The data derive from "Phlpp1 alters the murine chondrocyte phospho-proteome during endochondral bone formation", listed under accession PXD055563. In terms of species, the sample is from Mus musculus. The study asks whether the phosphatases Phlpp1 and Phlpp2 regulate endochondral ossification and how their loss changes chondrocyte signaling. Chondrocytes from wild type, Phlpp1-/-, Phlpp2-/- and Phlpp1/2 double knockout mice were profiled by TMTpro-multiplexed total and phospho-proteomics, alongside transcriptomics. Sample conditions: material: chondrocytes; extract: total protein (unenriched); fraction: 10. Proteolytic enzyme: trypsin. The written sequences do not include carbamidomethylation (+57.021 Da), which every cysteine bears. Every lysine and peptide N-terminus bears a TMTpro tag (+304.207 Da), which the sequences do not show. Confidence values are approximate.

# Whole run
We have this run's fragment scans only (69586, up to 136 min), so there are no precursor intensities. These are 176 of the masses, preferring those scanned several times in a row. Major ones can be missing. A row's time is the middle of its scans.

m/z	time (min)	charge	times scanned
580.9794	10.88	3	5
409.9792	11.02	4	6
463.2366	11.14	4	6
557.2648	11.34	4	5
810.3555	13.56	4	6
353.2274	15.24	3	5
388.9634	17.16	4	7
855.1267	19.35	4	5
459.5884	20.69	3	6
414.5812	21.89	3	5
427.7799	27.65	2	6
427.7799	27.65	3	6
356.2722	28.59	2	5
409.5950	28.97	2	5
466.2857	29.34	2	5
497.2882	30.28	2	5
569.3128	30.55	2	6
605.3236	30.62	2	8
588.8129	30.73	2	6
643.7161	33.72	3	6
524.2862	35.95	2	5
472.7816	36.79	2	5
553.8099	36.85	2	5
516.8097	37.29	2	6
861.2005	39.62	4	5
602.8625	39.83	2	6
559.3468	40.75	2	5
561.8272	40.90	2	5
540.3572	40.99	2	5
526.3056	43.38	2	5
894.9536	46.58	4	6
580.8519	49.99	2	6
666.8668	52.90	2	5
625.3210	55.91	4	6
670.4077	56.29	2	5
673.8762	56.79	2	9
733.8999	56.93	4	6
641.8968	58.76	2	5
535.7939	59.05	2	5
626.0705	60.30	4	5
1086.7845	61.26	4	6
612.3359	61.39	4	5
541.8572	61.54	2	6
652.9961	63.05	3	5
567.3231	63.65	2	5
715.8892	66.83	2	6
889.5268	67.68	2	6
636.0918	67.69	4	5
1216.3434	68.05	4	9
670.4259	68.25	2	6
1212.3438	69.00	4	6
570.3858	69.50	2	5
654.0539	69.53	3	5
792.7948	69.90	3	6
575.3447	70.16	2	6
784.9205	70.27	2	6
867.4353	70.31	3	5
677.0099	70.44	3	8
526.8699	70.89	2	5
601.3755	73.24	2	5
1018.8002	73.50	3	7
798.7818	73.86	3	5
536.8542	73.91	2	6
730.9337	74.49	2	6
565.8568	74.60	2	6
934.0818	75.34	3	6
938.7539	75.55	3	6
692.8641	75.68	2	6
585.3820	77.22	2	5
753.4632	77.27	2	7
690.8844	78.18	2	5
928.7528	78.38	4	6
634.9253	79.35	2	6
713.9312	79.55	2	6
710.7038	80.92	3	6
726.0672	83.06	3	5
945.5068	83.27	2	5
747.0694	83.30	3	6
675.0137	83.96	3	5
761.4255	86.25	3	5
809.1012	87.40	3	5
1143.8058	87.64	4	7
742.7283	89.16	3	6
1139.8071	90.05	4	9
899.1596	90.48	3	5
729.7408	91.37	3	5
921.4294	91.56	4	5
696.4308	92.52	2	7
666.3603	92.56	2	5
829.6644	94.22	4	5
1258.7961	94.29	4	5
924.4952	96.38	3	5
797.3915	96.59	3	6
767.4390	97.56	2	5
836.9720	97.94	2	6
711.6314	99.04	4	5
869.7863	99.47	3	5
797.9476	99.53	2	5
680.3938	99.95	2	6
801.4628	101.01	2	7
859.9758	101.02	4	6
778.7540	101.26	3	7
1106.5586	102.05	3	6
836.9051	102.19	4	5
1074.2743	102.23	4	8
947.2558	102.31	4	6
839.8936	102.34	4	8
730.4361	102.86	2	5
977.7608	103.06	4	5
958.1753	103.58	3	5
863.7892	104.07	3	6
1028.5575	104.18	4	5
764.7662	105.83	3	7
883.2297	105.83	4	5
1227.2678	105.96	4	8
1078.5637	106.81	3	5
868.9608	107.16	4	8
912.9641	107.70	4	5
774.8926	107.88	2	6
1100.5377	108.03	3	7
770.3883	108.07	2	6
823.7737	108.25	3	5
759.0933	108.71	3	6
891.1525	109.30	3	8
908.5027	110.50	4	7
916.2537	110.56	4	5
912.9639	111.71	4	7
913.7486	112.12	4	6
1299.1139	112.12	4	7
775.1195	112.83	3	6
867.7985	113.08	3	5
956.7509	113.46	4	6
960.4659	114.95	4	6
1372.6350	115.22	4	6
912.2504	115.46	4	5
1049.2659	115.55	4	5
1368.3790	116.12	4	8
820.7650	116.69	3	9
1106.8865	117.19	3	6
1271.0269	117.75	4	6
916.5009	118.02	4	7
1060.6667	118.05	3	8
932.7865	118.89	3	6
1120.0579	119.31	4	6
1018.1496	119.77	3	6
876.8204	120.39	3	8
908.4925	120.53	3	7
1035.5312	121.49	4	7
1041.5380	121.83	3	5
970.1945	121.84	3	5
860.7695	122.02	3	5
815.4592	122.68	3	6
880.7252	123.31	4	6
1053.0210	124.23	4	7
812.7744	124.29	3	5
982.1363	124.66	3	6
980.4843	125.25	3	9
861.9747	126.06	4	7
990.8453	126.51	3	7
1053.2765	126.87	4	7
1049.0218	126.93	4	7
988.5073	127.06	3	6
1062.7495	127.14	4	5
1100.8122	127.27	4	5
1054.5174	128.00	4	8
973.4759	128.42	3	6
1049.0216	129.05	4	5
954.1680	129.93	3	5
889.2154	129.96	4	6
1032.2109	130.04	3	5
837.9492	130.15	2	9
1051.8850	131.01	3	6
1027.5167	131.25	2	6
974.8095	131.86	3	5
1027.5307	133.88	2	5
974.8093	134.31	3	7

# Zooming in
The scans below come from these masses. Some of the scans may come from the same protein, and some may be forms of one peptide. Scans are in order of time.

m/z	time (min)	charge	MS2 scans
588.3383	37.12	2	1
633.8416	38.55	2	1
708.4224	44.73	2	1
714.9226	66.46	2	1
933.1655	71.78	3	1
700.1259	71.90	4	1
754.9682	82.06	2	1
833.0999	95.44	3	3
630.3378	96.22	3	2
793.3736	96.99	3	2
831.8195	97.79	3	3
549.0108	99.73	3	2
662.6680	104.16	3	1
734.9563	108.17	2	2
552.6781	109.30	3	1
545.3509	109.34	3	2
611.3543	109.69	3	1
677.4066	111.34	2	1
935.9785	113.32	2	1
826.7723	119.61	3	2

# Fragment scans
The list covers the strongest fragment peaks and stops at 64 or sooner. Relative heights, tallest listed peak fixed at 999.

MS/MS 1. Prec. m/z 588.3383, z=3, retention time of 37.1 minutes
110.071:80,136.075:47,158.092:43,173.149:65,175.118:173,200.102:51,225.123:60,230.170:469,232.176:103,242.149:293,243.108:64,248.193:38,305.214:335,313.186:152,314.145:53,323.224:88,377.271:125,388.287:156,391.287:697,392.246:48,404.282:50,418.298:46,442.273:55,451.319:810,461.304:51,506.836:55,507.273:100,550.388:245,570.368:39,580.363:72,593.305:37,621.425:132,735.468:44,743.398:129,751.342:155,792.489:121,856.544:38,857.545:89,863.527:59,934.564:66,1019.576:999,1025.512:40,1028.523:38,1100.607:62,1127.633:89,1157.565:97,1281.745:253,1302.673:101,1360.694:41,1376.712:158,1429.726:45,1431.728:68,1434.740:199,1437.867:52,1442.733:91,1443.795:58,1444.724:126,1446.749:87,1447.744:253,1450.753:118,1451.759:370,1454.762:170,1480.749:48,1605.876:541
Assignment: SDEDKEK
Estimated probability: 0.90
Could also be: none
Interpreted peaks:
110.071:80 = n/a,136.075:47 = n/a,158.092:43 = n/a,173.149:65 = n/a,175.118:173 = n/a,200.102:51 = n/a,225.123:60 = n/a,230.170:469 = n/a,232.176:103 = n/a,242.149:293 = n/a,243.108:64 = n/a,248.193:38 = n/a,305.214:335 = tag ion,313.186:152 = n/a,314.145:53 = n/a,323.224:88 = n/a,377.271:125 = n/a,388.287:156 = n/a,391.287:697 = n/a,392.246:48 = b1+,404.282:50 = n/a,418.298:46 = n/a,442.273:55 = n/a,451.319:810 = y1+,461.304:51 = n/a,506.836:55 = y3++,507.273:100 = b2+,550.388:245 = n/a,570.368:39 = n/a,580.363:72 = y2+,593.305:37 = n/a,621.425:132 = n/a,735.468:44 = n/a,743.398:129 = n/a,751.342:155 = b4+,792.489:121 = n/a,856.544:38 = n/a,857.545:89 = n/a,863.527:59 = n/a,934.564:66 = n/a,1019.576:999 = n/a,1025.512:40 = n/a,1028.523:38 = n/a,1100.607:62 = n/a,1127.633:89 = n/a,1157.565:97 = n/a,1281.745:253 = n/a,1302.673:101 = n/a,1360.694:41 = n/a,1376.712:158 = n/a,1429.726:45 = n/a,1431.728:68 = n/a,1434.740:199 = n/a,1437.867:52 = n/a,1442.733:91 = n/a,1443.795:58 = n/a,1444.724:126 = n/a,1446.749:87 = n/a,1447.744:253 = n/a,1450.753:118 = n/a,1451.759:370 = n/a,1454.762:170 = n/a,1480.749:48 = n/a,1605.876:541 = n/a

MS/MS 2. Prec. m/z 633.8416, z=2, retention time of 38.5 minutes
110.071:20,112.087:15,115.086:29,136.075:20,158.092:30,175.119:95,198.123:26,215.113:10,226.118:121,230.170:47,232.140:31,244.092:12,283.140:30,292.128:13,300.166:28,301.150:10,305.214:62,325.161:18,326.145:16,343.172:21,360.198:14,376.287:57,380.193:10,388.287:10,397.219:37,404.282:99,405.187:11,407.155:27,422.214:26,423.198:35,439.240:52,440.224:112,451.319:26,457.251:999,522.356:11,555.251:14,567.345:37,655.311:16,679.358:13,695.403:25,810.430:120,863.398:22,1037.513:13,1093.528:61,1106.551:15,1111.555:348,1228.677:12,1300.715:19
Assignment: VYQDPQGR
Estimated probability: 0.99
Could also be: none
Interpreted peaks:
110.071:20 = n/a,112.087:15 = imm R-NH3,115.086:29 = n/a,136.075:20 = imm Y,158.092:30 = y1-NH3+,175.119:95 = y1+,198.123:26 = int(PQ-CO),215.113:10 = y2-NH3+,226.118:121 = int(PQ),230.170:47 = n/a,232.140:31 = y2+,244.092:12 = int(QD),283.140:30 = int(PQG),292.128:13 = int(YQ),300.166:28 = n/a,301.150:10 = n/a,305.214:62 = tag ion,325.161:18 = n/a,326.145:16 = n/a,343.172:21 = y3-NH3+,360.198:14 = y3+,376.287:57 = a1+,380.193:10 = n/a,388.287:10 = n/a,397.219:37 = n/a,404.282:99 = b1+,405.187:11 = n/a,407.155:27 = int(YQD),422.214:26 = n/a,423.198:35 = y7-H2O++,439.240:52 = y4-H2O+,440.224:112 = y4-NH3+,451.319:26 = n/a,457.251:999 = y4+,522.356:11 = n/a,555.251:14 = y5-NH3+,567.345:37 = b2+,655.311:16 = n/a,679.358:13 = n/a,695.403:25 = b3+,810.430:120 = b4+,863.398:22 = y7+,1037.513:13 = n/a,1093.528:61 = n/a,1106.551:15 = n/a,1111.555:348 = n/a,1228.677:12 = n/a,1300.715:19 = n/a

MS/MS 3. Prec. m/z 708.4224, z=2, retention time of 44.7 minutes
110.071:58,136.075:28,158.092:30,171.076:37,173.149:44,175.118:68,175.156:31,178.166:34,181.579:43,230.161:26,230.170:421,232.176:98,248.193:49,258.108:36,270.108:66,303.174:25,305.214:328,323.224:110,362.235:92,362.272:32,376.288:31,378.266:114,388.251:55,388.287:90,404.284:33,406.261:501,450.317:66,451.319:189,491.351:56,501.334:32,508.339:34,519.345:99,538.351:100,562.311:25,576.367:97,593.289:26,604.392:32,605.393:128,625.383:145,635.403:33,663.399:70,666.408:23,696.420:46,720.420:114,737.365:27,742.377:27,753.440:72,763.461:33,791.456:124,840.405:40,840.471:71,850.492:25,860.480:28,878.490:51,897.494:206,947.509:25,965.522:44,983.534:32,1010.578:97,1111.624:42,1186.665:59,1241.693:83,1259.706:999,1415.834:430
Assignment: TIGSGASSK
Estimated probability: 0.99
Could also be: none
Interpreted peaks:
110.071:58 = n/a,136.075:28 = n/a,158.092:30 = n/a,171.076:37 = n/a,173.149:44 = n/a,175.118:68 = n/a,175.156:31 = n/a,178.166:34 = n/a,181.579:43 = n/a,230.161:26 = n/a,230.170:421 = n/a,232.176:98 = n/a,248.193:49 = n/a,258.108:36 = n/a,270.108:66 = n/a,303.174:25 = n/a,305.214:328 = tag ion,323.224:110 = n/a,362.235:92 = n/a,362.272:32 = n/a,376.288:31 = n/a,378.266:114 = a1+,388.251:55 = n/a,388.287:90 = n/a,404.284:33 = n/a,406.261:501 = b1+,450.317:66 = n/a,451.319:189 = y1+,491.351:56 = a2+,501.334:32 = b2-H2O+,508.339:34 = n/a,519.345:99 = b2+,538.351:100 = y2+,562.311:25 = n/a,576.367:97 = b3+,593.289:26 = n/a,604.392:32 = n/a,605.393:128 = n/a,625.383:145 = y3+,635.403:33 = a4+,663.399:70 = b4+,666.408:23 = n/a,696.420:46 = y4+,720.420:114 = b5+,737.365:27 = n/a,742.377:27 = n/a,753.440:72 = y5+,763.461:33 = a6+,791.456:124 = b6+,840.405:40 = n/a,840.471:71 = y6+,850.492:25 = a7+,860.480:28 = b7-H2O+,878.490:51 = b7+,897.494:206 = y7+,947.509:25 = b8-H2O+,965.522:44 = b8+,983.534:32 = n/a,1010.578:97 = y8+,1111.624:42 = n/a,1186.665:59 = n/a,1241.693:83 = n/a,1259.706:999 = n/a,1415.834:430 = precursor+

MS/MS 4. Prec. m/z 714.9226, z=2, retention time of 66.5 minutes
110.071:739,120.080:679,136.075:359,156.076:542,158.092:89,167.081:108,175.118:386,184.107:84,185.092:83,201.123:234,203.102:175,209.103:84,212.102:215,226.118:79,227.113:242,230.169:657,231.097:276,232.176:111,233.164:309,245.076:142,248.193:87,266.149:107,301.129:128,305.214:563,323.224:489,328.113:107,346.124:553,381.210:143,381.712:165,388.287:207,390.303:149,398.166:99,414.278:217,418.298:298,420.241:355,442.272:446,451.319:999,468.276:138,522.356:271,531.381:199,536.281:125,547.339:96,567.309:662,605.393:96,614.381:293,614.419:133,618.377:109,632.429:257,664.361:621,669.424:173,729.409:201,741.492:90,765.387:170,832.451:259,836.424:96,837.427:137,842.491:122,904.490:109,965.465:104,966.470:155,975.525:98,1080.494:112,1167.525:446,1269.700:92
Assignment: not identified

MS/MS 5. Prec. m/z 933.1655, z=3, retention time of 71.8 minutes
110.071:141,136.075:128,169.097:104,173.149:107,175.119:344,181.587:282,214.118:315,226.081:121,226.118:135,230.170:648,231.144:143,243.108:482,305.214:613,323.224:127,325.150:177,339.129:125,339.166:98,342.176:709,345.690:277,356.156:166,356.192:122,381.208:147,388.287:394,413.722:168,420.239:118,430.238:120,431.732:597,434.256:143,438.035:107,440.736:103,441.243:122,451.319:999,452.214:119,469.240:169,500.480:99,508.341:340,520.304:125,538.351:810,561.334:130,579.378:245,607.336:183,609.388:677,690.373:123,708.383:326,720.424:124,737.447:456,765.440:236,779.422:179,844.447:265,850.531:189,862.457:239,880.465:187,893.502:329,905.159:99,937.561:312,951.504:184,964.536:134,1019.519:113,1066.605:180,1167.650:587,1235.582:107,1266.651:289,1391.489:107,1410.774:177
Assignment: SGASTATAVTDVPSGNLAGAGEAGK
Estimated probability: 0.99
Could also be: none
Interpreted peaks:
110.071:141 = n/a,136.075:128 = n/a,169.097:104 = n/a,173.149:107 = n/a,175.119:344 = n/a,181.587:282 = n/a,214.118:315 = n/a,226.081:121 = n/a,226.118:135 = n/a,230.170:648 = n/a,231.144:143 = n/a,243.108:482 = n/a,305.214:613 = tag ion,323.224:127 = n/a,325.150:177 = n/a,339.129:125 = n/a,339.166:98 = n/a,342.176:709 = n/a,345.690:277 = n/a,356.156:166 = int(PSGN),356.192:122 = int(GNLA),381.208:147 = n/a,388.287:394 = n/a,413.722:168 = n/a,420.239:118 = n/a,430.238:120 = n/a,431.732:597 = n/a,434.256:143 = n/a,438.035:107 = n/a,440.736:103 = n/a,441.243:122 = n/a,451.319:999 = y1+,452.214:119 = n/a,469.240:169 = int(PSGNL),500.480:99 = n/a,508.341:340 = y2+,520.304:125 = b3+,538.351:810 = n/a,561.334:130 = n/a,579.378:245 = y3+,607.336:183 = b4+,609.388:677 = n/a,690.373:123 = b5-H2O+,708.383:326 = b5+,720.424:124 = n/a,737.447:456 = n/a,765.440:236 = y5+,779.422:179 = b6+,844.447:265 = n/a,850.531:189 = n/a,862.457:239 = b7-H2O+,880.465:187 = b7+,893.502:329 = y7+,905.159:99 = n/a,937.561:312 = n/a,951.504:184 = b8+,964.536:134 = y8+,1019.519:113 = n/a,1066.605:180 = n/a,1167.650:587 = n/a,1235.582:107 = n/a,1266.651:289 = b11+,1391.489:107 = n/a,1410.774:177 = n/a

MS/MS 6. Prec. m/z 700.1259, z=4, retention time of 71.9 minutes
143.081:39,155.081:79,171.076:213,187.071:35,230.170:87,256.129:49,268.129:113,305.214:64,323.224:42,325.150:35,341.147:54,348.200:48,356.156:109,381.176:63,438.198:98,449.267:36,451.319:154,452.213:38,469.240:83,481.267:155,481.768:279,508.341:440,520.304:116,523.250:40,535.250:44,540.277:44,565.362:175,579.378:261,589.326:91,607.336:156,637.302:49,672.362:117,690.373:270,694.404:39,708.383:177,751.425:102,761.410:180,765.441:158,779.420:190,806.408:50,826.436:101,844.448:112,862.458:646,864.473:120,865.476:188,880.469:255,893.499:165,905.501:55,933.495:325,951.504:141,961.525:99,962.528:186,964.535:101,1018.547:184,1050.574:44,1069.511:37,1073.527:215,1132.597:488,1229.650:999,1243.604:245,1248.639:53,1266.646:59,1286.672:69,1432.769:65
Same neutral mass as scan 5, in a different charge state and at about the same time. The peaks in common include scan 5's b8+, b11+, y1+, y2+, y3+, y5+, y7+ and y8+.
Assignment: SGASTATAVTDVPSGNLAGAGEAGK
Estimated probability: 0.99
Could also be: none
Interpreted peaks:
143.081:39 = n/a,155.081:79 = n/a,171.076:213 = n/a,187.071:35 = int(GE),230.170:87 = n/a,256.129:49 = n/a,268.129:113 = n/a,305.214:64 = tag ion,323.224:42 = n/a,325.150:35 = n/a,341.147:54 = n/a,348.200:48 = n/a,356.156:109 = int(PSGN),381.176:63 = n/a,438.198:98 = n/a,449.267:36 = b2+,451.319:154 = y1+,452.213:38 = n/a,469.240:83 = int(PSGNL),481.267:155 = n/a,481.768:279 = n/a,508.341:440 = y2+,520.304:116 = b3+,523.250:40 = n/a,535.250:44 = n/a,540.277:44 = int(PSGNLA),565.362:175 = n/a,579.378:261 = y3+,589.326:91 = b4-H2O+,607.336:156 = b4+,637.302:49 = n/a,672.362:117 = n/a,690.373:270 = b5-H2O+,694.404:39 = n/a,708.383:177 = b5+,751.425:102 = a6+,761.410:180 = b6-H2O+,765.441:158 = y5+,779.420:190 = b6+,806.408:50 = n/a,826.436:101 = n/a,844.448:112 = n/a,862.458:646 = b7-H2O+,864.473:120 = n/a,865.476:188 = n/a,880.469:255 = b7+,893.499:165 = y7+,905.501:55 = n/a,933.495:325 = b8-H2O+,951.504:141 = b8+,961.525:99 = n/a,962.528:186 = n/a,964.535:101 = y8+,1018.547:184 = n/a,1050.574:44 = b9+,1069.511:37 = n/a,1073.527:215 = n/a,1132.597:488 = n/a,1229.650:999 = n/a,1243.604:245 = n/a,1248.639:53 = b11-H2O+,1266.646:59 = b11+,1286.672:69 = n/a,1432.769:65 = y13+

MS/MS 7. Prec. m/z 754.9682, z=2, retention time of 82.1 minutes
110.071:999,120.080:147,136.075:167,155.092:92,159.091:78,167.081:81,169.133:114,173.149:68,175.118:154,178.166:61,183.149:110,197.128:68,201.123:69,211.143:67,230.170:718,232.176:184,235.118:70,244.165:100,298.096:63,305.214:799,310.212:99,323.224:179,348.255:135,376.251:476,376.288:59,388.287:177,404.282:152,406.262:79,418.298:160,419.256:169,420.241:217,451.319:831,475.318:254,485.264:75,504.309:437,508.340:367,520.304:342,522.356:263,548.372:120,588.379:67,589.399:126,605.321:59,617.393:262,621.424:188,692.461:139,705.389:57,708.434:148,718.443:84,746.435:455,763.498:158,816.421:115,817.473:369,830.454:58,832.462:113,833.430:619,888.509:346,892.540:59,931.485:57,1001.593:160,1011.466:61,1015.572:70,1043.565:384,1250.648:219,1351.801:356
Assignment: AQLEAALGK
Estimated probability: 0.99
Could also be: none
Interpreted peaks:
110.071:999 = n/a,120.080:147 = n/a,136.075:167 = n/a,155.092:92 = n/a,159.091:78 = n/a,167.081:81 = n/a,169.133:114 = n/a,173.149:68 = n/a,175.118:154 = n/a,178.166:61 = n/a,183.149:110 = n/a,197.128:68 = n/a,201.123:69 = n/a,211.143:67 = n/a,230.170:718 = n/a,232.176:184 = n/a,235.118:70 = n/a,244.165:100 = n/a,298.096:63 = n/a,305.214:799 = tag ion,310.212:99 = n/a,323.224:179 = n/a,348.255:135 = a1+,376.251:476 = b1+,376.288:59 = n/a,388.287:177 = n/a,404.282:152 = n/a,406.262:79 = n/a,418.298:160 = n/a,419.256:169 = n/a,420.241:217 = n/a,451.319:831 = y1+,475.318:254 = n/a,485.264:75 = n/a,504.309:437 = b2+,508.340:367 = y2+,520.304:342 = n/a,522.356:263 = n/a,548.372:120 = n/a,588.379:67 = n/a,589.399:126 = a3+,605.321:59 = n/a,617.393:262 = b3+,621.424:188 = y3+,692.461:139 = y4+,705.389:57 = n/a,708.434:148 = n/a,718.443:84 = a4+,746.435:455 = b4+,763.498:158 = y5+,816.421:115 = n/a,817.473:369 = b5+,830.454:58 = n/a,832.462:113 = n/a,833.430:619 = n/a,888.509:346 = b6+,892.540:59 = y6+,931.485:57 = n/a,1001.593:160 = b7+,1011.466:61 = n/a,1015.572:70 = n/a,1043.565:384 = n/a,1250.648:219 = n/a,1351.801:356 = n/a

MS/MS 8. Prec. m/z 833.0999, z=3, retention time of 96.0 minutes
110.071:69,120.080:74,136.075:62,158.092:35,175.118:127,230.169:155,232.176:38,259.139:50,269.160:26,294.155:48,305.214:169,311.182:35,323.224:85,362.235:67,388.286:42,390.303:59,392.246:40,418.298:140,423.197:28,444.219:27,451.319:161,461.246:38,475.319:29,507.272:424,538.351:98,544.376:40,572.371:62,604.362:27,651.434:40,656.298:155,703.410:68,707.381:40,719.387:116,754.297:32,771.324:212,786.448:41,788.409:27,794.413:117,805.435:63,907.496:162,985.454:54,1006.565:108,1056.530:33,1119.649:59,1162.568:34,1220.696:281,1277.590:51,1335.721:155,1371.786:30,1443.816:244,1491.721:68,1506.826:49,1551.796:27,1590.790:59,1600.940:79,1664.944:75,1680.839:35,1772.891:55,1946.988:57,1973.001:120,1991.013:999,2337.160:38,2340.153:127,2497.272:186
Assignment: SDPGRETDDTLVLSFVGQTR
Estimated probability: 0.99
Could also be: none
Interpreted peaks:
110.071:69 = n/a,120.080:74 = imm F,136.075:62 = n/a,158.092:35 = y1-NH3+,175.118:127 = y1+,230.169:155 = n/a,232.176:38 = n/a,259.139:50 = y2-NH3+,269.160:26 = n/a,294.155:48 = n/a,305.214:169 = tag ion,311.182:35 = int(PGR),323.224:85 = n/a,362.235:67 = n/a,388.286:42 = n/a,390.303:59 = n/a,392.246:40 = b1+,418.298:140 = n/a,423.197:28 = n/a,444.219:27 = y4-NH3+,451.319:161 = n/a,461.246:38 = y4+,475.319:29 = n/a,507.272:424 = b2+,538.351:98 = n/a,544.376:40 = n/a,572.371:62 = n/a,604.362:27 = n/a,651.434:40 = n/a,656.298:155 = int(PGRETD),703.410:68 = n/a,707.381:40 = y6+,719.387:116 = n/a,754.297:32 = n/a,771.324:212 = n/a,786.448:41 = n/a,788.409:27 = n/a,794.413:117 = y7+,805.435:63 = n/a,907.496:162 = y8+,985.454:54 = n/a,1006.565:108 = y9+,1056.530:33 = n/a,1119.649:59 = y10+,1162.568:34 = b8+,1220.696:281 = y11+,1277.590:51 = b9+,1335.721:155 = y12+,1371.786:30 = n/a,1443.816:244 = n/a,1491.721:68 = b11+,1506.826:49 = n/a,1551.796:27 = y14+,1590.790:59 = b12+,1600.940:79 = n/a,1664.944:75 = n/a,1680.839:35 = y15+,1772.891:55 = b14-H2O+,1946.988:57 = n/a,1973.001:120 = y18-H2O+,1991.013:999 = y18+,2337.160:38 = n/a,2340.153:127 = n/a,2497.272:186 = precursor+

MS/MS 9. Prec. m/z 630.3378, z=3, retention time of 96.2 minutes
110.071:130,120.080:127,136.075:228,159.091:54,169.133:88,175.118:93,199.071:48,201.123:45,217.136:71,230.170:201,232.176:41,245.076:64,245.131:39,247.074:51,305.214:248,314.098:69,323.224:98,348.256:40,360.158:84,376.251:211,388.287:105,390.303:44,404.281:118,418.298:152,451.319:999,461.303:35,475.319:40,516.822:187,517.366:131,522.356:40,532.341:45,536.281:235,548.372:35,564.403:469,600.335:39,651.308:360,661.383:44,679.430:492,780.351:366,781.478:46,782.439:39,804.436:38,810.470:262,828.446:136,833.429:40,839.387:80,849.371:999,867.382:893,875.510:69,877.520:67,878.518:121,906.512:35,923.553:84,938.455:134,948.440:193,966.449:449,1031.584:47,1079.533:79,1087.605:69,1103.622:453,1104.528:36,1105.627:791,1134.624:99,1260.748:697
Assignment: ACDESVLMDLK
Estimated probability: 0.99
Could also be: none
Interpreted peaks:
110.071:130 = n/a,120.080:127 = n/a,136.075:228 = n/a,159.091:54 = n/a,169.133:88 = n/a,175.118:93 = n/a,199.071:48 = n/a,201.123:45 = n/a,217.136:71 = int(LM-CO),230.170:201 = n/a,232.176:41 = n/a,245.076:64 = int(DE),245.131:39 = int(LM),247.074:51 = int(MD),305.214:248 = tag ion,314.098:69 = n/a,323.224:98 = n/a,348.256:40 = a1+,360.158:84 = int(LMD),376.251:211 = b1+,388.287:105 = n/a,390.303:44 = n/a,404.281:118 = n/a,418.298:152 = n/a,451.319:999 = y1+,461.303:35 = n/a,475.319:40 = n/a,516.822:187 = n/a,517.366:131 = n/a,522.356:40 = n/a,532.341:45 = n/a,536.281:235 = b2+,548.372:35 = n/a,564.403:469 = y2+,600.335:39 = n/a,651.308:360 = b3+,661.383:44 = n/a,679.430:492 = y3+,780.351:366 = b4+,781.478:46 = n/a,782.439:39 = n/a,804.436:38 = n/a,810.470:262 = y4+,828.446:136 = n/a,833.429:40 = n/a,839.387:80 = a5+,849.371:999 = b5-H2O+,867.382:893 = b5+,875.510:69 = n/a,877.520:67 = n/a,878.518:121 = n/a,906.512:35 = n/a,923.553:84 = y5+,938.455:134 = a6+,948.440:193 = b6-H2O+,966.449:449 = b6+,1031.584:47 = n/a,1079.533:79 = b7+,1087.605:69 = n/a,1103.622:453 = n/a,1104.528:36 = n/a,1105.627:791 = n/a,1134.624:99 = n/a,1260.748:697 = n/a

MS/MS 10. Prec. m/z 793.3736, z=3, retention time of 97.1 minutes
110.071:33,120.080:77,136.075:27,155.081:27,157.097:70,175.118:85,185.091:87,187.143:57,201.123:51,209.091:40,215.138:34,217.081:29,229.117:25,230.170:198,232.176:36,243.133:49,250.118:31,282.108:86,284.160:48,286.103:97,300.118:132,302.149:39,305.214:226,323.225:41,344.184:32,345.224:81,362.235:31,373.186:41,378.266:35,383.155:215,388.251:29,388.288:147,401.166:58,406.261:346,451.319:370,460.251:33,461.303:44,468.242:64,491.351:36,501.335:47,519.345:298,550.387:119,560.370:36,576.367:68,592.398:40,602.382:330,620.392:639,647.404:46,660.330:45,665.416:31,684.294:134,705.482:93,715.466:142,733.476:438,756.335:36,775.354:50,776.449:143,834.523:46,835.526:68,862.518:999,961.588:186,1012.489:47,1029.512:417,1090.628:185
Assignment: none found

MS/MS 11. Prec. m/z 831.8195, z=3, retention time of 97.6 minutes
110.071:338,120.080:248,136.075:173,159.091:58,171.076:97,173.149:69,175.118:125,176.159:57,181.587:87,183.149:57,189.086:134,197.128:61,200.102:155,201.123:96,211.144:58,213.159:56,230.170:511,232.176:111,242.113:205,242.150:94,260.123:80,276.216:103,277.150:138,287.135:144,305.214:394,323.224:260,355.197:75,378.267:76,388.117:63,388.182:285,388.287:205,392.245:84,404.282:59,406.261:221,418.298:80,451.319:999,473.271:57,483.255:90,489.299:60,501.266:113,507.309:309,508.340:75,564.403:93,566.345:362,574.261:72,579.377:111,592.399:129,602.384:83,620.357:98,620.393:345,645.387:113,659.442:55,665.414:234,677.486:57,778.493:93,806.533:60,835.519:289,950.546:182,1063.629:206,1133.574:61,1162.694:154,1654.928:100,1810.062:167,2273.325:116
Assignment: TTLPM[+15.9949]FDKEELLK
Estimated probability: 0.99
Could also be: none
Interpreted peaks:
110.071:338 = n/a,120.080:248 = imm F,136.075:173 = n/a,159.091:58 = n/a,171.076:97 = n/a,173.149:69 = n/a,175.118:125 = n/a,176.159:57 = n/a,181.587:87 = n/a,183.149:57 = n/a,189.086:134 = n/a,197.128:61 = n/a,200.102:155 = n/a,201.123:96 = n/a,211.144:58 = n/a,213.159:56 = n/a,230.170:511 = n/a,232.176:111 = n/a,242.113:205 = n/a,242.150:94 = n/a,260.123:80 = n/a,276.216:103 = n/a,277.150:138 = n/a,287.135:144 = n/a,305.214:394 = tag ion,323.224:260 = n/a,355.197:75 = n/a,378.267:76 = a1+,388.117:63 = n/a,388.182:285 = n/a,388.287:205 = n/a,392.245:84 = n/a,404.282:59 = n/a,406.261:221 = b1+,418.298:80 = n/a,451.319:999 = y1+,473.271:57 = n/a,483.255:90 = n/a,489.299:60 = b2-H2O+,501.266:113 = n/a,507.309:309 = b2+,508.340:75 = n/a,564.403:93 = y2+,566.345:362 = n/a,574.261:72 = n/a,579.377:111 = n/a,592.399:129 = a3+,602.384:83 = b3-H2O+,620.357:98 = n/a,620.393:345 = b3+,645.387:113 = n/a,659.442:55 = n/a,665.414:234 = n/a,677.486:57 = y3+,778.493:93 = n/a,806.533:60 = y4+,835.519:289 = n/a,950.546:182 = n/a,1063.629:206 = n/a,1133.574:61 = n/a,1162.694:154 = n/a,1654.928:100 = n/a,1810.062:167 = y10-CH4SO+,2273.325:116 = n/a

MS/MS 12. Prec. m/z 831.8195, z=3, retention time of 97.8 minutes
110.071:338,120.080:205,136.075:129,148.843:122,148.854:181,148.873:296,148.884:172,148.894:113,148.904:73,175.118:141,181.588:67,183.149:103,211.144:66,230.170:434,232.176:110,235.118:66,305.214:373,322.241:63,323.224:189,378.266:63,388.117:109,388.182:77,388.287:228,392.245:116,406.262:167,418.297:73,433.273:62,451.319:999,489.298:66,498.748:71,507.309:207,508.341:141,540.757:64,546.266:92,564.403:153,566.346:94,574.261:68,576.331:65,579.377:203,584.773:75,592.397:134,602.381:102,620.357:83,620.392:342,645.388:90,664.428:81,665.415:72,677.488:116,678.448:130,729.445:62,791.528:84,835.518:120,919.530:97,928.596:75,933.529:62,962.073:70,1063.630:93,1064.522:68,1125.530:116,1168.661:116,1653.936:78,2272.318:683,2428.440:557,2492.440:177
The same precursor as scan 11 and at about the same time. Shared peaks include scan 11's b1+, b2+, b3+, y1+, y2+ and y3+.
Assignment: TTLPM[+15.9949]FDKEELLK
Estimated probability: 0.99
Could also be: none
Interpreted peaks:
110.071:338 = n/a,120.080:205 = imm F,136.075:129 = n/a,148.843:122 = n/a,148.854:181 = n/a,148.873:296 = n/a,148.884:172 = n/a,148.894:113 = n/a,148.904:73 = n/a,175.118:141 = n/a,181.588:67 = n/a,183.149:103 = n/a,211.144:66 = n/a,230.170:434 = n/a,232.176:110 = n/a,235.118:66 = n/a,305.214:373 = tag ion,322.241:63 = n/a,323.224:189 = n/a,378.266:63 = a1+,388.117:109 = n/a,388.182:77 = n/a,388.287:228 = n/a,392.245:116 = n/a,406.262:167 = b1+,418.297:73 = n/a,433.273:62 = n/a,451.319:999 = y1+,489.298:66 = b2-H2O+,498.748:71 = n/a,507.309:207 = b2+,508.341:141 = n/a,540.757:64 = n/a,546.266:92 = n/a,564.403:153 = y2+,566.346:94 = n/a,574.261:68 = n/a,576.331:65 = n/a,579.377:203 = n/a,584.773:75 = n/a,592.397:134 = a3+,602.381:102 = b3-H2O+,620.357:83 = n/a,620.392:342 = b3+,645.388:90 = n/a,664.428:81 = n/a,665.415:72 = n/a,677.488:116 = y3+,678.448:130 = n/a,729.445:62 = n/a,791.528:84 = n/a,835.518:120 = n/a,919.530:97 = n/a,928.596:75 = n/a,933.529:62 = n/a,962.073:70 = n/a,1063.630:93 = n/a,1064.522:68 = n/a,1125.530:116 = n/a,1168.661:116 = n/a,1653.936:78 = n/a,2272.318:683 = n/a,2428.440:557 = n/a,2492.440:177 = n/a

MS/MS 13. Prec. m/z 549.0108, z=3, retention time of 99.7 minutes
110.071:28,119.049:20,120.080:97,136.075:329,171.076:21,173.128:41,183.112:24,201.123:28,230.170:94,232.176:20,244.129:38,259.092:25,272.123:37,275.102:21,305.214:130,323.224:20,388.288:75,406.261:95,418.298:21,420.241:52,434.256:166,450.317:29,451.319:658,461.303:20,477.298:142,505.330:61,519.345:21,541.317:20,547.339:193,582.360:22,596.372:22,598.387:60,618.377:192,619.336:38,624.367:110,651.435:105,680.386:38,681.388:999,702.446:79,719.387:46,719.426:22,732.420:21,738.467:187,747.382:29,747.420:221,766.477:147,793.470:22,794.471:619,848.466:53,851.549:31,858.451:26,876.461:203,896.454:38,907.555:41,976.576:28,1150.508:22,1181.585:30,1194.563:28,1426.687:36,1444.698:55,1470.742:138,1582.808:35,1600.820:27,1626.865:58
Assignment: TAFGIISTVK
Estimated probability: 0.99
Could also be: none
Interpreted peaks:
110.071:28 = n/a,119.049:20 = n/a,120.080:97 = imm F,136.075:329 = n/a,171.076:21 = n/a,173.128:41 = int(IS-CO),183.112:24 = int(IS-H2O),201.123:28 = int(IS),230.170:94 = n/a,232.176:20 = n/a,244.129:38 = n/a,259.092:25 = n/a,272.123:37 = n/a,275.102:21 = n/a,305.214:130 = tag ion,323.224:20 = n/a,388.288:75 = n/a,406.261:95 = b1+,418.298:21 = n/a,420.241:52 = n/a,434.256:166 = n/a,450.317:29 = n/a,451.319:658 = y1+,461.303:20 = n/a,477.298:142 = b2+,505.330:61 = n/a,519.345:21 = n/a,541.317:20 = n/a,547.339:193 = n/a,582.360:22 = n/a,596.372:22 = a3+,598.387:60 = n/a,618.377:192 = n/a,619.336:38 = n/a,624.367:110 = b3+,651.435:105 = y3+,680.386:38 = n/a,681.388:999 = b4+,702.446:79 = n/a,719.387:46 = n/a,719.426:22 = n/a,732.420:21 = n/a,738.467:187 = y4+,747.382:29 = n/a,747.420:221 = n/a,766.477:147 = a5+,793.470:22 = n/a,794.471:619 = b5+,848.466:53 = n/a,851.549:31 = y5+,858.451:26 = n/a,876.461:203 = n/a,896.454:38 = n/a,907.555:41 = b6+,976.576:28 = b7-H2O+,1150.508:22 = n/a,1181.585:30 = n/a,1194.563:28 = n/a,1426.687:36 = n/a,1444.698:55 = n/a,1470.742:138 = n/a,1582.808:35 = n/a,1600.820:27 = n/a,1626.865:58 = n/a

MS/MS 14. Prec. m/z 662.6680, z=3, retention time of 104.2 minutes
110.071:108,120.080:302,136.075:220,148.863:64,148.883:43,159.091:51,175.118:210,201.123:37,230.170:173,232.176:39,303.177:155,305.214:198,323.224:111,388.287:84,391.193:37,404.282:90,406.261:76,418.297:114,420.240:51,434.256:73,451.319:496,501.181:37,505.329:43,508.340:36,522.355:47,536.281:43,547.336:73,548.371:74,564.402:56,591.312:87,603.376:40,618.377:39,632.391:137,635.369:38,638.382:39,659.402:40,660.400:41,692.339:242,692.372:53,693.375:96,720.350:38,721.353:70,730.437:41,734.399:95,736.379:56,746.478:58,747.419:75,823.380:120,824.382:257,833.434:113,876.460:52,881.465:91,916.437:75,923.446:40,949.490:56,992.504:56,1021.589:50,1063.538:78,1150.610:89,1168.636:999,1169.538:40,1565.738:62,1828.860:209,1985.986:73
Assignment: EEEMVASALETVSER selected as M+2
Estimated probability: 0.90
Could also be: none
Interpreted peaks:
110.071:108 = n/a,120.080:302 = n/a,136.075:220 = n/a,148.863:64 = n/a,148.883:43 = n/a,159.091:51 = n/a,175.118:210 = y1+,201.123:37 = n/a,230.170:173 = n/a,232.176:39 = n/a,303.177:155 = n/a,305.214:198 = tag ion,323.224:111 = n/a,388.287:84 = n/a,391.193:37 = y3+,404.282:90 = n/a,406.261:76 = a1+,418.297:114 = n/a,420.240:51 = n/a,434.256:73 = b1+,451.319:496 = n/a,501.181:37 = n/a,505.329:43 = n/a,508.340:36 = n/a,522.355:47 = n/a,536.281:43 = n/a,547.336:73 = n/a,548.371:74 = n/a,564.402:56 = n/a,591.312:87 = y5+,603.376:40 = n/a,618.377:39 = n/a,632.391:137 = n/a,635.369:38 = n/a,638.382:39 = n/a,659.402:40 = n/a,660.400:41 = n/a,692.339:242 = b3+,692.372:53 = n/a,693.375:96 = n/a,720.350:38 = y6+,721.353:70 = y6+ isotope,730.437:41 = n/a,734.399:95 = n/a,736.379:56 = n/a,746.478:58 = n/a,747.419:75 = n/a,823.380:120 = b4+,824.382:257 = b4+ isotope,833.434:113 = y7+,876.460:52 = n/a,881.465:91 = n/a,916.437:75 = n/a,923.446:40 = n/a,949.490:56 = n/a,992.504:56 = n/a,1021.589:50 = n/a,1063.538:78 = n/a,1150.610:89 = n/a,1168.636:999 = n/a,1169.538:40 = n/a,1565.738:62 = n/a,1828.860:209 = n/a,1985.986:73 = n/a

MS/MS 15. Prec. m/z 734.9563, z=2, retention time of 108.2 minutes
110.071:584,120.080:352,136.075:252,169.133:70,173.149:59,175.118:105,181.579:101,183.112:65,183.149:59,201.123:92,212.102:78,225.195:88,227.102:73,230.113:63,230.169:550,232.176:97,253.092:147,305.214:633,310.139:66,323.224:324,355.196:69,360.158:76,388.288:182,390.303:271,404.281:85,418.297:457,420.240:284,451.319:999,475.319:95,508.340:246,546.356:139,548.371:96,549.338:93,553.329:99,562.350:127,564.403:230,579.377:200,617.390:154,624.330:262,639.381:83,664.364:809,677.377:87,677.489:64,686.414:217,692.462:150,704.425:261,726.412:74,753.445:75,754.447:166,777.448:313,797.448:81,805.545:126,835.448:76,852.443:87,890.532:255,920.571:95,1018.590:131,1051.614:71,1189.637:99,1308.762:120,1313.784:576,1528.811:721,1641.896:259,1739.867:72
Assignment: LMDLLQK
Estimated probability: 0.99
Could also be: none
Interpreted peaks:
110.071:584 = n/a,120.080:352 = n/a,136.075:252 = n/a,169.133:70 = n/a,173.149:59 = n/a,175.118:105 = n/a,181.579:101 = n/a,183.112:65 = n/a,183.149:59 = n/a,201.123:92 = n/a,212.102:78 = n/a,225.195:88 = n/a,227.102:73 = n/a,230.113:63 = n/a,230.169:550 = n/a,232.176:97 = n/a,253.092:147 = n/a,305.214:633 = tag ion,310.139:66 = n/a,323.224:324 = n/a,355.196:69 = n/a,360.158:76 = int(MDL),388.288:182 = n/a,390.303:271 = a1+,404.281:85 = n/a,418.297:457 = b1+,420.240:284 = n/a,451.319:999 = y1+,475.319:95 = n/a,508.340:246 = n/a,546.356:139 = n/a,548.371:96 = n/a,549.338:93 = b2+,553.329:99 = n/a,562.350:127 = y2-NH3+,564.403:230 = n/a,579.377:200 = y2+,617.390:154 = n/a,624.330:262 = n/a,639.381:83 = n/a,664.364:809 = b3+,677.377:87 = n/a,677.489:64 = n/a,686.414:217 = n/a,692.462:150 = y3+,704.425:261 = n/a,726.412:74 = n/a,753.445:75 = n/a,754.447:166 = n/a,777.448:313 = b4+,797.448:81 = n/a,805.545:126 = y4+,835.448:76 = n/a,852.443:87 = n/a,890.532:255 = b5+,920.571:95 = y5+,1018.590:131 = b6+,1051.614:71 = y6+,1189.637:99 = n/a,1308.762:120 = n/a,1313.784:576 = n/a,1528.811:721 = n/a,1641.896:259 = n/a,1739.867:72 = n/a

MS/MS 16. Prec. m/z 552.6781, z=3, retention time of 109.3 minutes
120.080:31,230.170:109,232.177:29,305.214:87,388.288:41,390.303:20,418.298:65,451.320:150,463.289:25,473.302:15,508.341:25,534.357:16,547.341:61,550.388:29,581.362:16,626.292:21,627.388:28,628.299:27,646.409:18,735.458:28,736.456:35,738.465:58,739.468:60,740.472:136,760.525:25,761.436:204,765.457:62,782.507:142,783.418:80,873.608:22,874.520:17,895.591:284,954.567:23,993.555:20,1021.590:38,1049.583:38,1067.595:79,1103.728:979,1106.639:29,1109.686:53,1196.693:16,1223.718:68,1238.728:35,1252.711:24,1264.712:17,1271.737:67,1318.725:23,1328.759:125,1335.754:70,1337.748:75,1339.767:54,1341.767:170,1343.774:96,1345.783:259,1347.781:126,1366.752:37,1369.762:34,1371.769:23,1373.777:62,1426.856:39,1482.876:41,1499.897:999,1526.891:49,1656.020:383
Assignment: LEVDIPLVK, carrying a sodium ion in place of a proton (+21.982 Da) at an undetermined site
Estimated probability: 0.40
Could also be: none of these 0.60
Interpreted peaks:
120.080:31 = n/a,230.170:109 = n/a,232.177:29 = n/a,305.214:87 = tag ion,388.288:41 = n/a,390.303:20 = a1+,418.298:65 = b1+,451.320:150 = y1+,463.289:25 = n/a,473.302:15 = n/a,508.341:25 = n/a,534.357:16 = n/a,547.341:61 = b2+,550.388:29 = y2+,581.362:16 = n/a,626.292:21 = n/a,627.388:28 = n/a,628.299:27 = n/a,646.409:18 = b3+,735.458:28 = n/a,736.456:35 = n/a,738.465:58 = n/a,739.468:60 = n/a,740.472:136 = n/a,760.525:25 = y4+,761.436:204 = n/a,765.457:62 = n/a,782.507:142 = n/a,783.418:80 = b4+,873.608:22 = y5+,874.520:17 = n/a,895.591:284 = n/a,954.567:23 = n/a,993.555:20 = b6+,1021.590:38 = n/a,1049.583:38 = n/a,1067.595:79 = n/a,1103.728:979 = n/a,1106.639:29 = b7+,1109.686:53 = y7+,1196.693:16 = n/a,1223.718:68 = n/a,1238.728:35 = y8+,1252.711:24 = n/a,1264.712:17 = n/a,1271.737:67 = n/a,1318.725:23 = n/a,1328.759:125 = n/a,1335.754:70 = n/a,1337.748:75 = n/a,1339.767:54 = n/a,1341.767:170 = n/a,1343.774:96 = n/a,1345.783:259 = n/a,1347.781:126 = n/a,1366.752:37 = n/a,1369.762:34 = n/a,1371.769:23 = n/a,1373.777:62 = n/a,1426.856:39 = n/a,1482.876:41 = n/a,1499.897:999 = n/a,1526.891:49 = n/a,1656.020:383 = precursor+

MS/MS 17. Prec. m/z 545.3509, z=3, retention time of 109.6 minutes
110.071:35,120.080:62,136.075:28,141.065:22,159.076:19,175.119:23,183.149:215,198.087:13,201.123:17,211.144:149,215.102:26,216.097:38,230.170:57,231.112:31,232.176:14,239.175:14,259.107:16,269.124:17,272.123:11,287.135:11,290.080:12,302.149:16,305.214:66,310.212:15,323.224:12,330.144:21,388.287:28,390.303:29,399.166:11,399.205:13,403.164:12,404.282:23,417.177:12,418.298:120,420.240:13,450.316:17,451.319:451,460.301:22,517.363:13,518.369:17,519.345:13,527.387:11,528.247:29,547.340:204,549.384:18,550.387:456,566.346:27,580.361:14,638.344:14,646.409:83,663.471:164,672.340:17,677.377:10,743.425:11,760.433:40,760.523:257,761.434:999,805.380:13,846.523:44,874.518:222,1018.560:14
Assignment: LEVDIPLVK
Estimated probability: 0.99
Could also be: none
Interpreted peaks:
110.071:35 = n/a,120.080:62 = n/a,136.075:28 = n/a,141.065:22 = n/a,159.076:19 = n/a,175.119:23 = n/a,183.149:215 = int(IP-CO),198.087:13 = n/a,201.123:17 = n/a,211.144:149 = int(IP),215.102:26 = int(VD),216.097:38 = n/a,230.170:57 = n/a,231.112:31 = n/a,232.176:14 = n/a,239.175:14 = n/a,259.107:16 = n/a,269.124:17 = n/a,272.123:11 = n/a,287.135:11 = n/a,290.080:12 = n/a,302.149:16 = n/a,305.214:66 = tag ion,310.212:15 = int(PLV),323.224:12 = n/a,330.144:21 = n/a,388.287:28 = n/a,390.303:29 = a1+,399.166:11 = n/a,399.205:13 = n/a,403.164:12 = n/a,404.282:23 = n/a,417.177:12 = n/a,418.298:120 = b1+,420.240:13 = n/a,450.316:17 = n/a,451.319:451 = y1+,460.301:22 = n/a,517.363:13 = n/a,518.369:17 = n/a,519.345:13 = a2+,527.387:11 = n/a,528.247:29 = n/a,547.340:204 = b2+,549.384:18 = n/a,550.387:456 = y2+,566.346:27 = n/a,580.361:14 = n/a,638.344:14 = n/a,646.409:83 = b3+,663.471:164 = y3+,672.340:17 = n/a,677.377:10 = n/a,743.425:11 = b4-H2O+,760.433:40 = n/a,760.523:257 = y4+,761.434:999 = b4+,805.380:13 = n/a,846.523:44 = a5+,874.518:222 = b5+,1018.560:14 = n/a

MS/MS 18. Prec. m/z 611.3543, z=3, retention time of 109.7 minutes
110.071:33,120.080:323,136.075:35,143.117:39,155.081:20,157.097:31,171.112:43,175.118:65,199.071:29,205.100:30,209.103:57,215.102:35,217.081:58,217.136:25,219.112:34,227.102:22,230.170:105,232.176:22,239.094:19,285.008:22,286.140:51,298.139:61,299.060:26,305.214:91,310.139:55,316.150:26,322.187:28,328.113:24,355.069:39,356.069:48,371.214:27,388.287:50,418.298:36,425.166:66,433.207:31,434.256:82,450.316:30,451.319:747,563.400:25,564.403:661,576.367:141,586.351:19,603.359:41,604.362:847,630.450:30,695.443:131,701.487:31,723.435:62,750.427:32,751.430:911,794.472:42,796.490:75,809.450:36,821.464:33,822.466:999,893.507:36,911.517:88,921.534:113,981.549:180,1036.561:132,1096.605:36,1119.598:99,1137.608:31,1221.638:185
Assignment: EGIFAVDTMLK
Estimated probability: 0.99
Could also be: none
Interpreted peaks:
110.071:33 = n/a,120.080:323 = imm F,136.075:35 = n/a,143.117:39 = int(GI-CO),155.081:20 = n/a,157.097:31 = n/a,171.112:43 = int(GI),175.118:65 = n/a,199.071:29 = int(DT-H2O),205.100:30 = n/a,209.103:57 = n/a,215.102:35 = int(VD),217.081:58 = int(DT),217.136:25 = n/a,219.112:34 = int(FA),227.102:22 = n/a,230.170:105 = n/a,232.176:22 = n/a,239.094:19 = n/a,285.008:22 = n/a,286.140:51 = int(AVD),298.139:61 = int(VDT-H2O),299.060:26 = n/a,305.214:91 = tag ion,310.139:55 = n/a,316.150:26 = int(VDT),322.187:28 = n/a,328.113:24 = n/a,355.069:39 = n/a,356.069:48 = n/a,371.214:27 = n/a,388.287:50 = n/a,418.298:36 = n/a,425.166:66 = n/a,433.207:31 = int(FAVD),434.256:82 = b1+,450.316:30 = n/a,451.319:747 = y1+,563.400:25 = n/a,564.403:661 = y2+,576.367:141 = a3+,586.351:19 = b3-H2O+,603.359:41 = n/a,604.362:847 = b3+,630.450:30 = n/a,695.443:131 = y3+,701.487:31 = n/a,723.435:62 = a4+,750.427:32 = n/a,751.430:911 = b4+,794.472:42 = a5+,796.490:75 = y4+,809.450:36 = n/a,821.464:33 = n/a,822.466:999 = b5+,893.507:36 = y5-H2O+,911.517:88 = y5+,921.534:113 = b6+,981.549:180 = n/a,1036.561:132 = b7+,1096.605:36 = n/a,1119.598:99 = b8-H2O+,1137.608:31 = b8+,1221.638:185 = n/a

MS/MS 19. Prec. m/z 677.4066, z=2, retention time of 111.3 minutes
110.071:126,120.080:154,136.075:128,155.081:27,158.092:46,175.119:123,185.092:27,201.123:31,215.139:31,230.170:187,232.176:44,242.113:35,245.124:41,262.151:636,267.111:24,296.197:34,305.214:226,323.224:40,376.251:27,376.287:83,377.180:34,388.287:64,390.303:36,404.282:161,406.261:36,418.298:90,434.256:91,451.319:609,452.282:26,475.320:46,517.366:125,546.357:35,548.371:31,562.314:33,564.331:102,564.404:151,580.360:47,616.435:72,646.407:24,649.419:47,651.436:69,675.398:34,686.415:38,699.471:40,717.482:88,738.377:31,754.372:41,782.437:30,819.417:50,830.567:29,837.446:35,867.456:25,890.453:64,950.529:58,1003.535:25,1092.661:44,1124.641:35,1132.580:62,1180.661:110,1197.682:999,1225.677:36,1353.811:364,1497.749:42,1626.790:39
Assignment: VLVTLFDSR
Estimated probability: 0.99
Could also be: none
Interpreted peaks:
110.071:126 = n/a,120.080:154 = imm F,136.075:128 = n/a,155.081:27 = n/a,158.092:46 = y1-NH3+,175.119:123 = y1+,185.092:27 = n/a,201.123:31 = n/a,215.139:31 = n/a,230.170:187 = n/a,232.176:44 = n/a,242.113:35 = n/a,245.124:41 = y2-NH3+,262.151:636 = y2+,267.111:24 = n/a,296.197:34 = n/a,305.214:226 = tag ion,323.224:40 = n/a,376.251:27 = n/a,376.287:83 = a1+,377.180:34 = y3+,388.287:64 = n/a,390.303:36 = n/a,404.282:161 = b1+,406.261:36 = n/a,418.298:90 = n/a,434.256:91 = n/a,451.319:609 = n/a,452.282:26 = n/a,475.320:46 = n/a,517.366:125 = b2+,546.357:35 = n/a,548.371:31 = n/a,562.314:33 = n/a,564.331:102 = n/a,564.404:151 = n/a,580.360:47 = n/a,616.435:72 = b3+,646.407:24 = n/a,649.419:47 = n/a,651.436:69 = n/a,675.398:34 = n/a,686.415:38 = n/a,699.471:40 = b4-H2O+,717.482:88 = b4+,738.377:31 = y6+,754.372:41 = n/a,782.437:30 = n/a,819.417:50 = n/a,830.567:29 = b5+,837.446:35 = y7+,867.456:25 = n/a,890.453:64 = n/a,950.529:58 = y8+,1003.535:25 = n/a,1092.661:44 = b7+,1124.641:35 = n/a,1132.580:62 = n/a,1180.661:110 = n/a,1197.682:999 = n/a,1225.677:36 = n/a,1353.811:364 = precursor+,1497.749:42 = n/a,1626.790:39 = n/a

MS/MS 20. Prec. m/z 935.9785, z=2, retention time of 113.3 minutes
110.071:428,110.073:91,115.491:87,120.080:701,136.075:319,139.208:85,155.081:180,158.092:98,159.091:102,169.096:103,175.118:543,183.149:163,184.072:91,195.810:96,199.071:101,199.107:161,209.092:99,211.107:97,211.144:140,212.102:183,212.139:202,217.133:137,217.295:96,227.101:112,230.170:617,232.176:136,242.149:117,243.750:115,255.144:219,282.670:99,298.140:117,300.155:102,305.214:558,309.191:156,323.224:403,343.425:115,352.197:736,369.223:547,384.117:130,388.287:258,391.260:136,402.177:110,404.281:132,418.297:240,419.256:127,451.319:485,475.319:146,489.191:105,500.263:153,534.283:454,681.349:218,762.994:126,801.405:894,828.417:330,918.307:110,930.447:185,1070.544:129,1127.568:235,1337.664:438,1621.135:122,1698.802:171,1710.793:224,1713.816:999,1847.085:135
Assignment: NDFFLEGPFMPPR
Estimated probability: 0.99
Could also be: none
Interpreted peaks:
110.071:428 = n/a,110.073:91 = n/a,115.491:87 = n/a,120.080:701 = imm F,136.075:319 = n/a,139.208:85 = n/a,155.081:180 = int(GP),158.092:98 = y1-NH3+,159.091:102 = n/a,169.096:103 = n/a,175.118:543 = y1+,183.149:163 = n/a,184.072:91 = n/a,195.810:96 = n/a,199.071:101 = n/a,199.107:161 = n/a,209.092:99 = n/a,211.107:97 = n/a,211.144:140 = n/a,212.102:183 = n/a,212.139:202 = n/a,217.133:137 = n/a,217.295:96 = n/a,227.101:112 = n/a,230.170:617 = n/a,232.176:136 = n/a,242.149:117 = n/a,243.750:115 = n/a,255.144:219 = y2-NH3+,282.670:99 = n/a,298.140:117 = n/a,300.155:102 = int(LEG),305.214:558 = tag ion,309.191:156 = n/a,323.224:403 = n/a,343.425:115 = n/a,352.197:736 = y3-NH3+,369.223:547 = y3+,384.117:130 = n/a,388.287:258 = n/a,391.260:136 = a1+,402.177:110 = n/a,404.281:132 = n/a,418.297:240 = n/a,419.256:127 = b1+,451.319:485 = n/a,475.319:146 = n/a,489.191:105 = n/a,500.263:153 = y4+,534.283:454 = b2+,681.349:218 = b3+,762.994:126 = n/a,801.405:894 = y7+,828.417:330 = b4+,918.307:110 = n/a,930.447:185 = y8+,1070.544:129 = b6+,1127.568:235 = b7+,1337.664:438 = y11+,1621.135:122 = n/a,1698.802:171 = n/a,1710.793:224 = n/a,1713.816:999 = n/a,1847.085:135 = n/a

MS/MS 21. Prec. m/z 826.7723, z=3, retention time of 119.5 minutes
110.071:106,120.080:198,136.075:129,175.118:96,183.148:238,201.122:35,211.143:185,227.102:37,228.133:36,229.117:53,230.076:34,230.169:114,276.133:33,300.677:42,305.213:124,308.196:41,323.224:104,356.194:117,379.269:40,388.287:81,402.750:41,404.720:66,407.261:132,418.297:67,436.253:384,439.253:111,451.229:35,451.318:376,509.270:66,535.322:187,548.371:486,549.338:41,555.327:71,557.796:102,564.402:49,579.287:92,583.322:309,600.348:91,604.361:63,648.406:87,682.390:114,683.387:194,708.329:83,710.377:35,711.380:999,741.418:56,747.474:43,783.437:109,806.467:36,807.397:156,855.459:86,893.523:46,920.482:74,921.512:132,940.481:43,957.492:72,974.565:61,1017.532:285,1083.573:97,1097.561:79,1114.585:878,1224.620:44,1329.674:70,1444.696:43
Assignment: MFQPLLDSQPPLVEQFER
Estimated probability: 0.99
Could also be: none
Interpreted peaks:
110.071:106 = n/a,120.080:198 = imm F,136.075:129 = n/a,175.118:96 = y1+,183.148:238 = int(PL-CO),201.122:35 = int(LD-CO),211.143:185 = int(PL),227.102:37 = n/a,228.133:36 = n/a,229.117:53 = int(LD),230.076:34 = n/a,230.169:114 = n/a,276.133:33 = int(FQ),300.677:42 = n/a,305.213:124 = tag ion,308.196:41 = int(PPL),323.224:104 = n/a,356.194:117 = n/a,379.269:40 = n/a,388.287:81 = n/a,402.750:41 = n/a,404.720:66 = n/a,407.261:132 = int(PPLV),418.297:67 = n/a,436.253:384 = b1+,439.253:111 = int(PLLD),451.229:35 = y3+,451.318:376 = n/a,509.270:66 = y8++,535.322:187 = n/a,548.371:486 = n/a,549.338:41 = n/a,555.327:71 = a2+,557.796:102 = y9++,564.402:49 = n/a,579.287:92 = y4+,583.322:309 = b2+,600.348:91 = n/a,604.361:63 = n/a,648.406:87 = n/a,682.390:114 = n/a,683.387:194 = a3+,708.329:83 = y5+,710.377:35 = n/a,711.380:999 = b3+,741.418:56 = n/a,747.474:43 = n/a,783.437:109 = n/a,806.467:36 = n/a,807.397:156 = y6+,855.459:86 = n/a,893.523:46 = a5+,920.482:74 = y7+,921.512:132 = b5+,940.481:43 = n/a,957.492:72 = n/a,974.565:61 = n/a,1017.532:285 = y8+,1083.573:97 = n/a,1097.561:79 = y9-NH3+,1114.585:878 = y9+,1224.620:44 = n/a,1329.674:70 = y11+,1444.696:43 = y12+

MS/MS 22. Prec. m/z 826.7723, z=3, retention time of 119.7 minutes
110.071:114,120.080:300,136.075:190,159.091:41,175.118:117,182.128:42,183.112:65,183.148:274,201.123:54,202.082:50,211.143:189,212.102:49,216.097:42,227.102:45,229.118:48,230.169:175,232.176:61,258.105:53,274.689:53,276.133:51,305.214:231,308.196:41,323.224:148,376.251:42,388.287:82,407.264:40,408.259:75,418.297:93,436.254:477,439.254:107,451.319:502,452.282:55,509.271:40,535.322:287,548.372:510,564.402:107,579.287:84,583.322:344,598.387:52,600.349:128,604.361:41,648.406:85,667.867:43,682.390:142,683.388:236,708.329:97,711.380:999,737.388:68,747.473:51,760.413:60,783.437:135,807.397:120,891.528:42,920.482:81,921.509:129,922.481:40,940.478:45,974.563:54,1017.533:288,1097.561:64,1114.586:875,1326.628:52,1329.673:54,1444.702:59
Same precursor as scan 21 and at about the same time. Recurring here: scan 21's y5+, y6+, y7+, y8+, y8++, y9+, y11+ and y12+.
Assignment: MFQPLLDSQPPLVEQFER
Estimated probability: 0.99
Could also be: none
Interpreted peaks:
110.071:114 = n/a,120.080:300 = imm F,136.075:190 = n/a,159.091:41 = n/a,175.118:117 = y1+,182.128:42 = n/a,183.112:65 = n/a,183.148:274 = int(PL-CO),201.123:54 = int(LD-CO),202.082:50 = n/a,211.143:189 = int(PL),212.102:49 = n/a,216.097:42 = int(SQ),227.102:45 = n/a,229.118:48 = int(LD),230.169:175 = n/a,232.176:61 = n/a,258.105:53 = int(EQ),274.689:53 = n/a,276.133:51 = int(FQ),305.214:231 = tag ion,308.196:41 = int(PPL),323.224:148 = n/a,376.251:42 = n/a,388.287:82 = n/a,407.264:40 = int(PPLV),408.259:75 = a1+,418.297:93 = n/a,436.254:477 = b1+,439.254:107 = int(PLLD),451.319:502 = n/a,452.282:55 = int(QPLL),509.271:40 = y8++,535.322:287 = n/a,548.372:510 = n/a,564.402:107 = n/a,579.287:84 = y4+,583.322:344 = b2+,598.387:52 = n/a,600.349:128 = n/a,604.361:41 = n/a,648.406:85 = n/a,667.867:43 = n/a,682.390:142 = n/a,683.388:236 = a3+,708.329:97 = y5+,711.380:999 = b3+,737.388:68 = n/a,747.473:51 = n/a,760.413:60 = n/a,783.437:135 = n/a,807.397:120 = y6+,891.528:42 = n/a,920.482:81 = y7+,921.509:129 = b5+,922.481:40 = n/a,940.478:45 = n/a,974.563:54 = n/a,1017.533:288 = y8+,1097.561:64 = y9-NH3+,1114.586:875 = y9+,1326.628:52 = n/a,1329.673:54 = y11+,1444.702:59 = y12+

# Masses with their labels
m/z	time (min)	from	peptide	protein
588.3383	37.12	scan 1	SDEDKEK	Eif4g2
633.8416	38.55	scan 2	VYQDPQGR	Ddb1
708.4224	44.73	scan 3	TIGSGASSK	Trip12
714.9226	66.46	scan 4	no label	-
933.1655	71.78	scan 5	SGASTATAVTDVPSGNLAGAGEAGK	Coro1b
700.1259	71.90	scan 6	SGASTATAVTDVPSGNLAGAGEAGK	Coro1b
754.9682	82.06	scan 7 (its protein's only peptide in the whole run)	AQLEAALGK	Vma12 (rests on one peptide)
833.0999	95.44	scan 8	SDPGRETDDTLVLSFVGQTR	Ddb1
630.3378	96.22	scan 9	ACDESVLMDLK	Ddx41
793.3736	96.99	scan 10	no label	-
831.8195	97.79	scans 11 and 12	TTLPM[+15.9949]FDKEELLK	Bcat1
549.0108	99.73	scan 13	TAFGIISTVK	Rpp30
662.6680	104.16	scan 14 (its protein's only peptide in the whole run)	EEEMVASALETVSER selected as M+2	Vps36 (rests on one peptide)
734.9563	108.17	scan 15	LMDLLQK	Ddx41
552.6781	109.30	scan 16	LEVDIPLVK + a sodium ion in place of a proton (+21.982 Da) (site open) (only a guess)	Eif4g2, if the peptide is right
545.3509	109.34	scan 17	LEVDIPLVK	Eif4g2
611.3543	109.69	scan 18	EGIFAVDTMLK	Trip12
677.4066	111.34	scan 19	VLVTLFDSR	Nf1
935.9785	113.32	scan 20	NDFFLEGPFMPPR	a variant or close relative of Eif4g2
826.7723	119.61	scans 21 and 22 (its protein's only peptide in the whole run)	MFQPLLDSQPPLVEQFER	Rtl3 (rests on one peptide)

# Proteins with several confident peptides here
- Scans 1, 17 and 20: 3 peptides of Eukaryotic translation initiation factor 4 gamma 2 (Eif4g2, Q62448) or of its close relatives. Scan 16 may belong here too.
- Scans 2 and 8: 2 peptides of DNA damage-binding protein 1 (Ddb1, Q3U1J4). These scans cover residues 181-188 and 415-434 of its 1140 residues.
- Scans 3 and 18: 2 peptides of E3 ubiquitin-protein ligase TRIP12 (Trip12, G5E870). These scans cover residues 436-444 and 747-757 of its 2025 residues.
- Scans 9 and 15: 2 peptides of Probable ATP-dependent RNA helicase DDX41 (Ddx41, Q91VN6). These scans cover residues 324-330 and 539-549 of its 622 residues.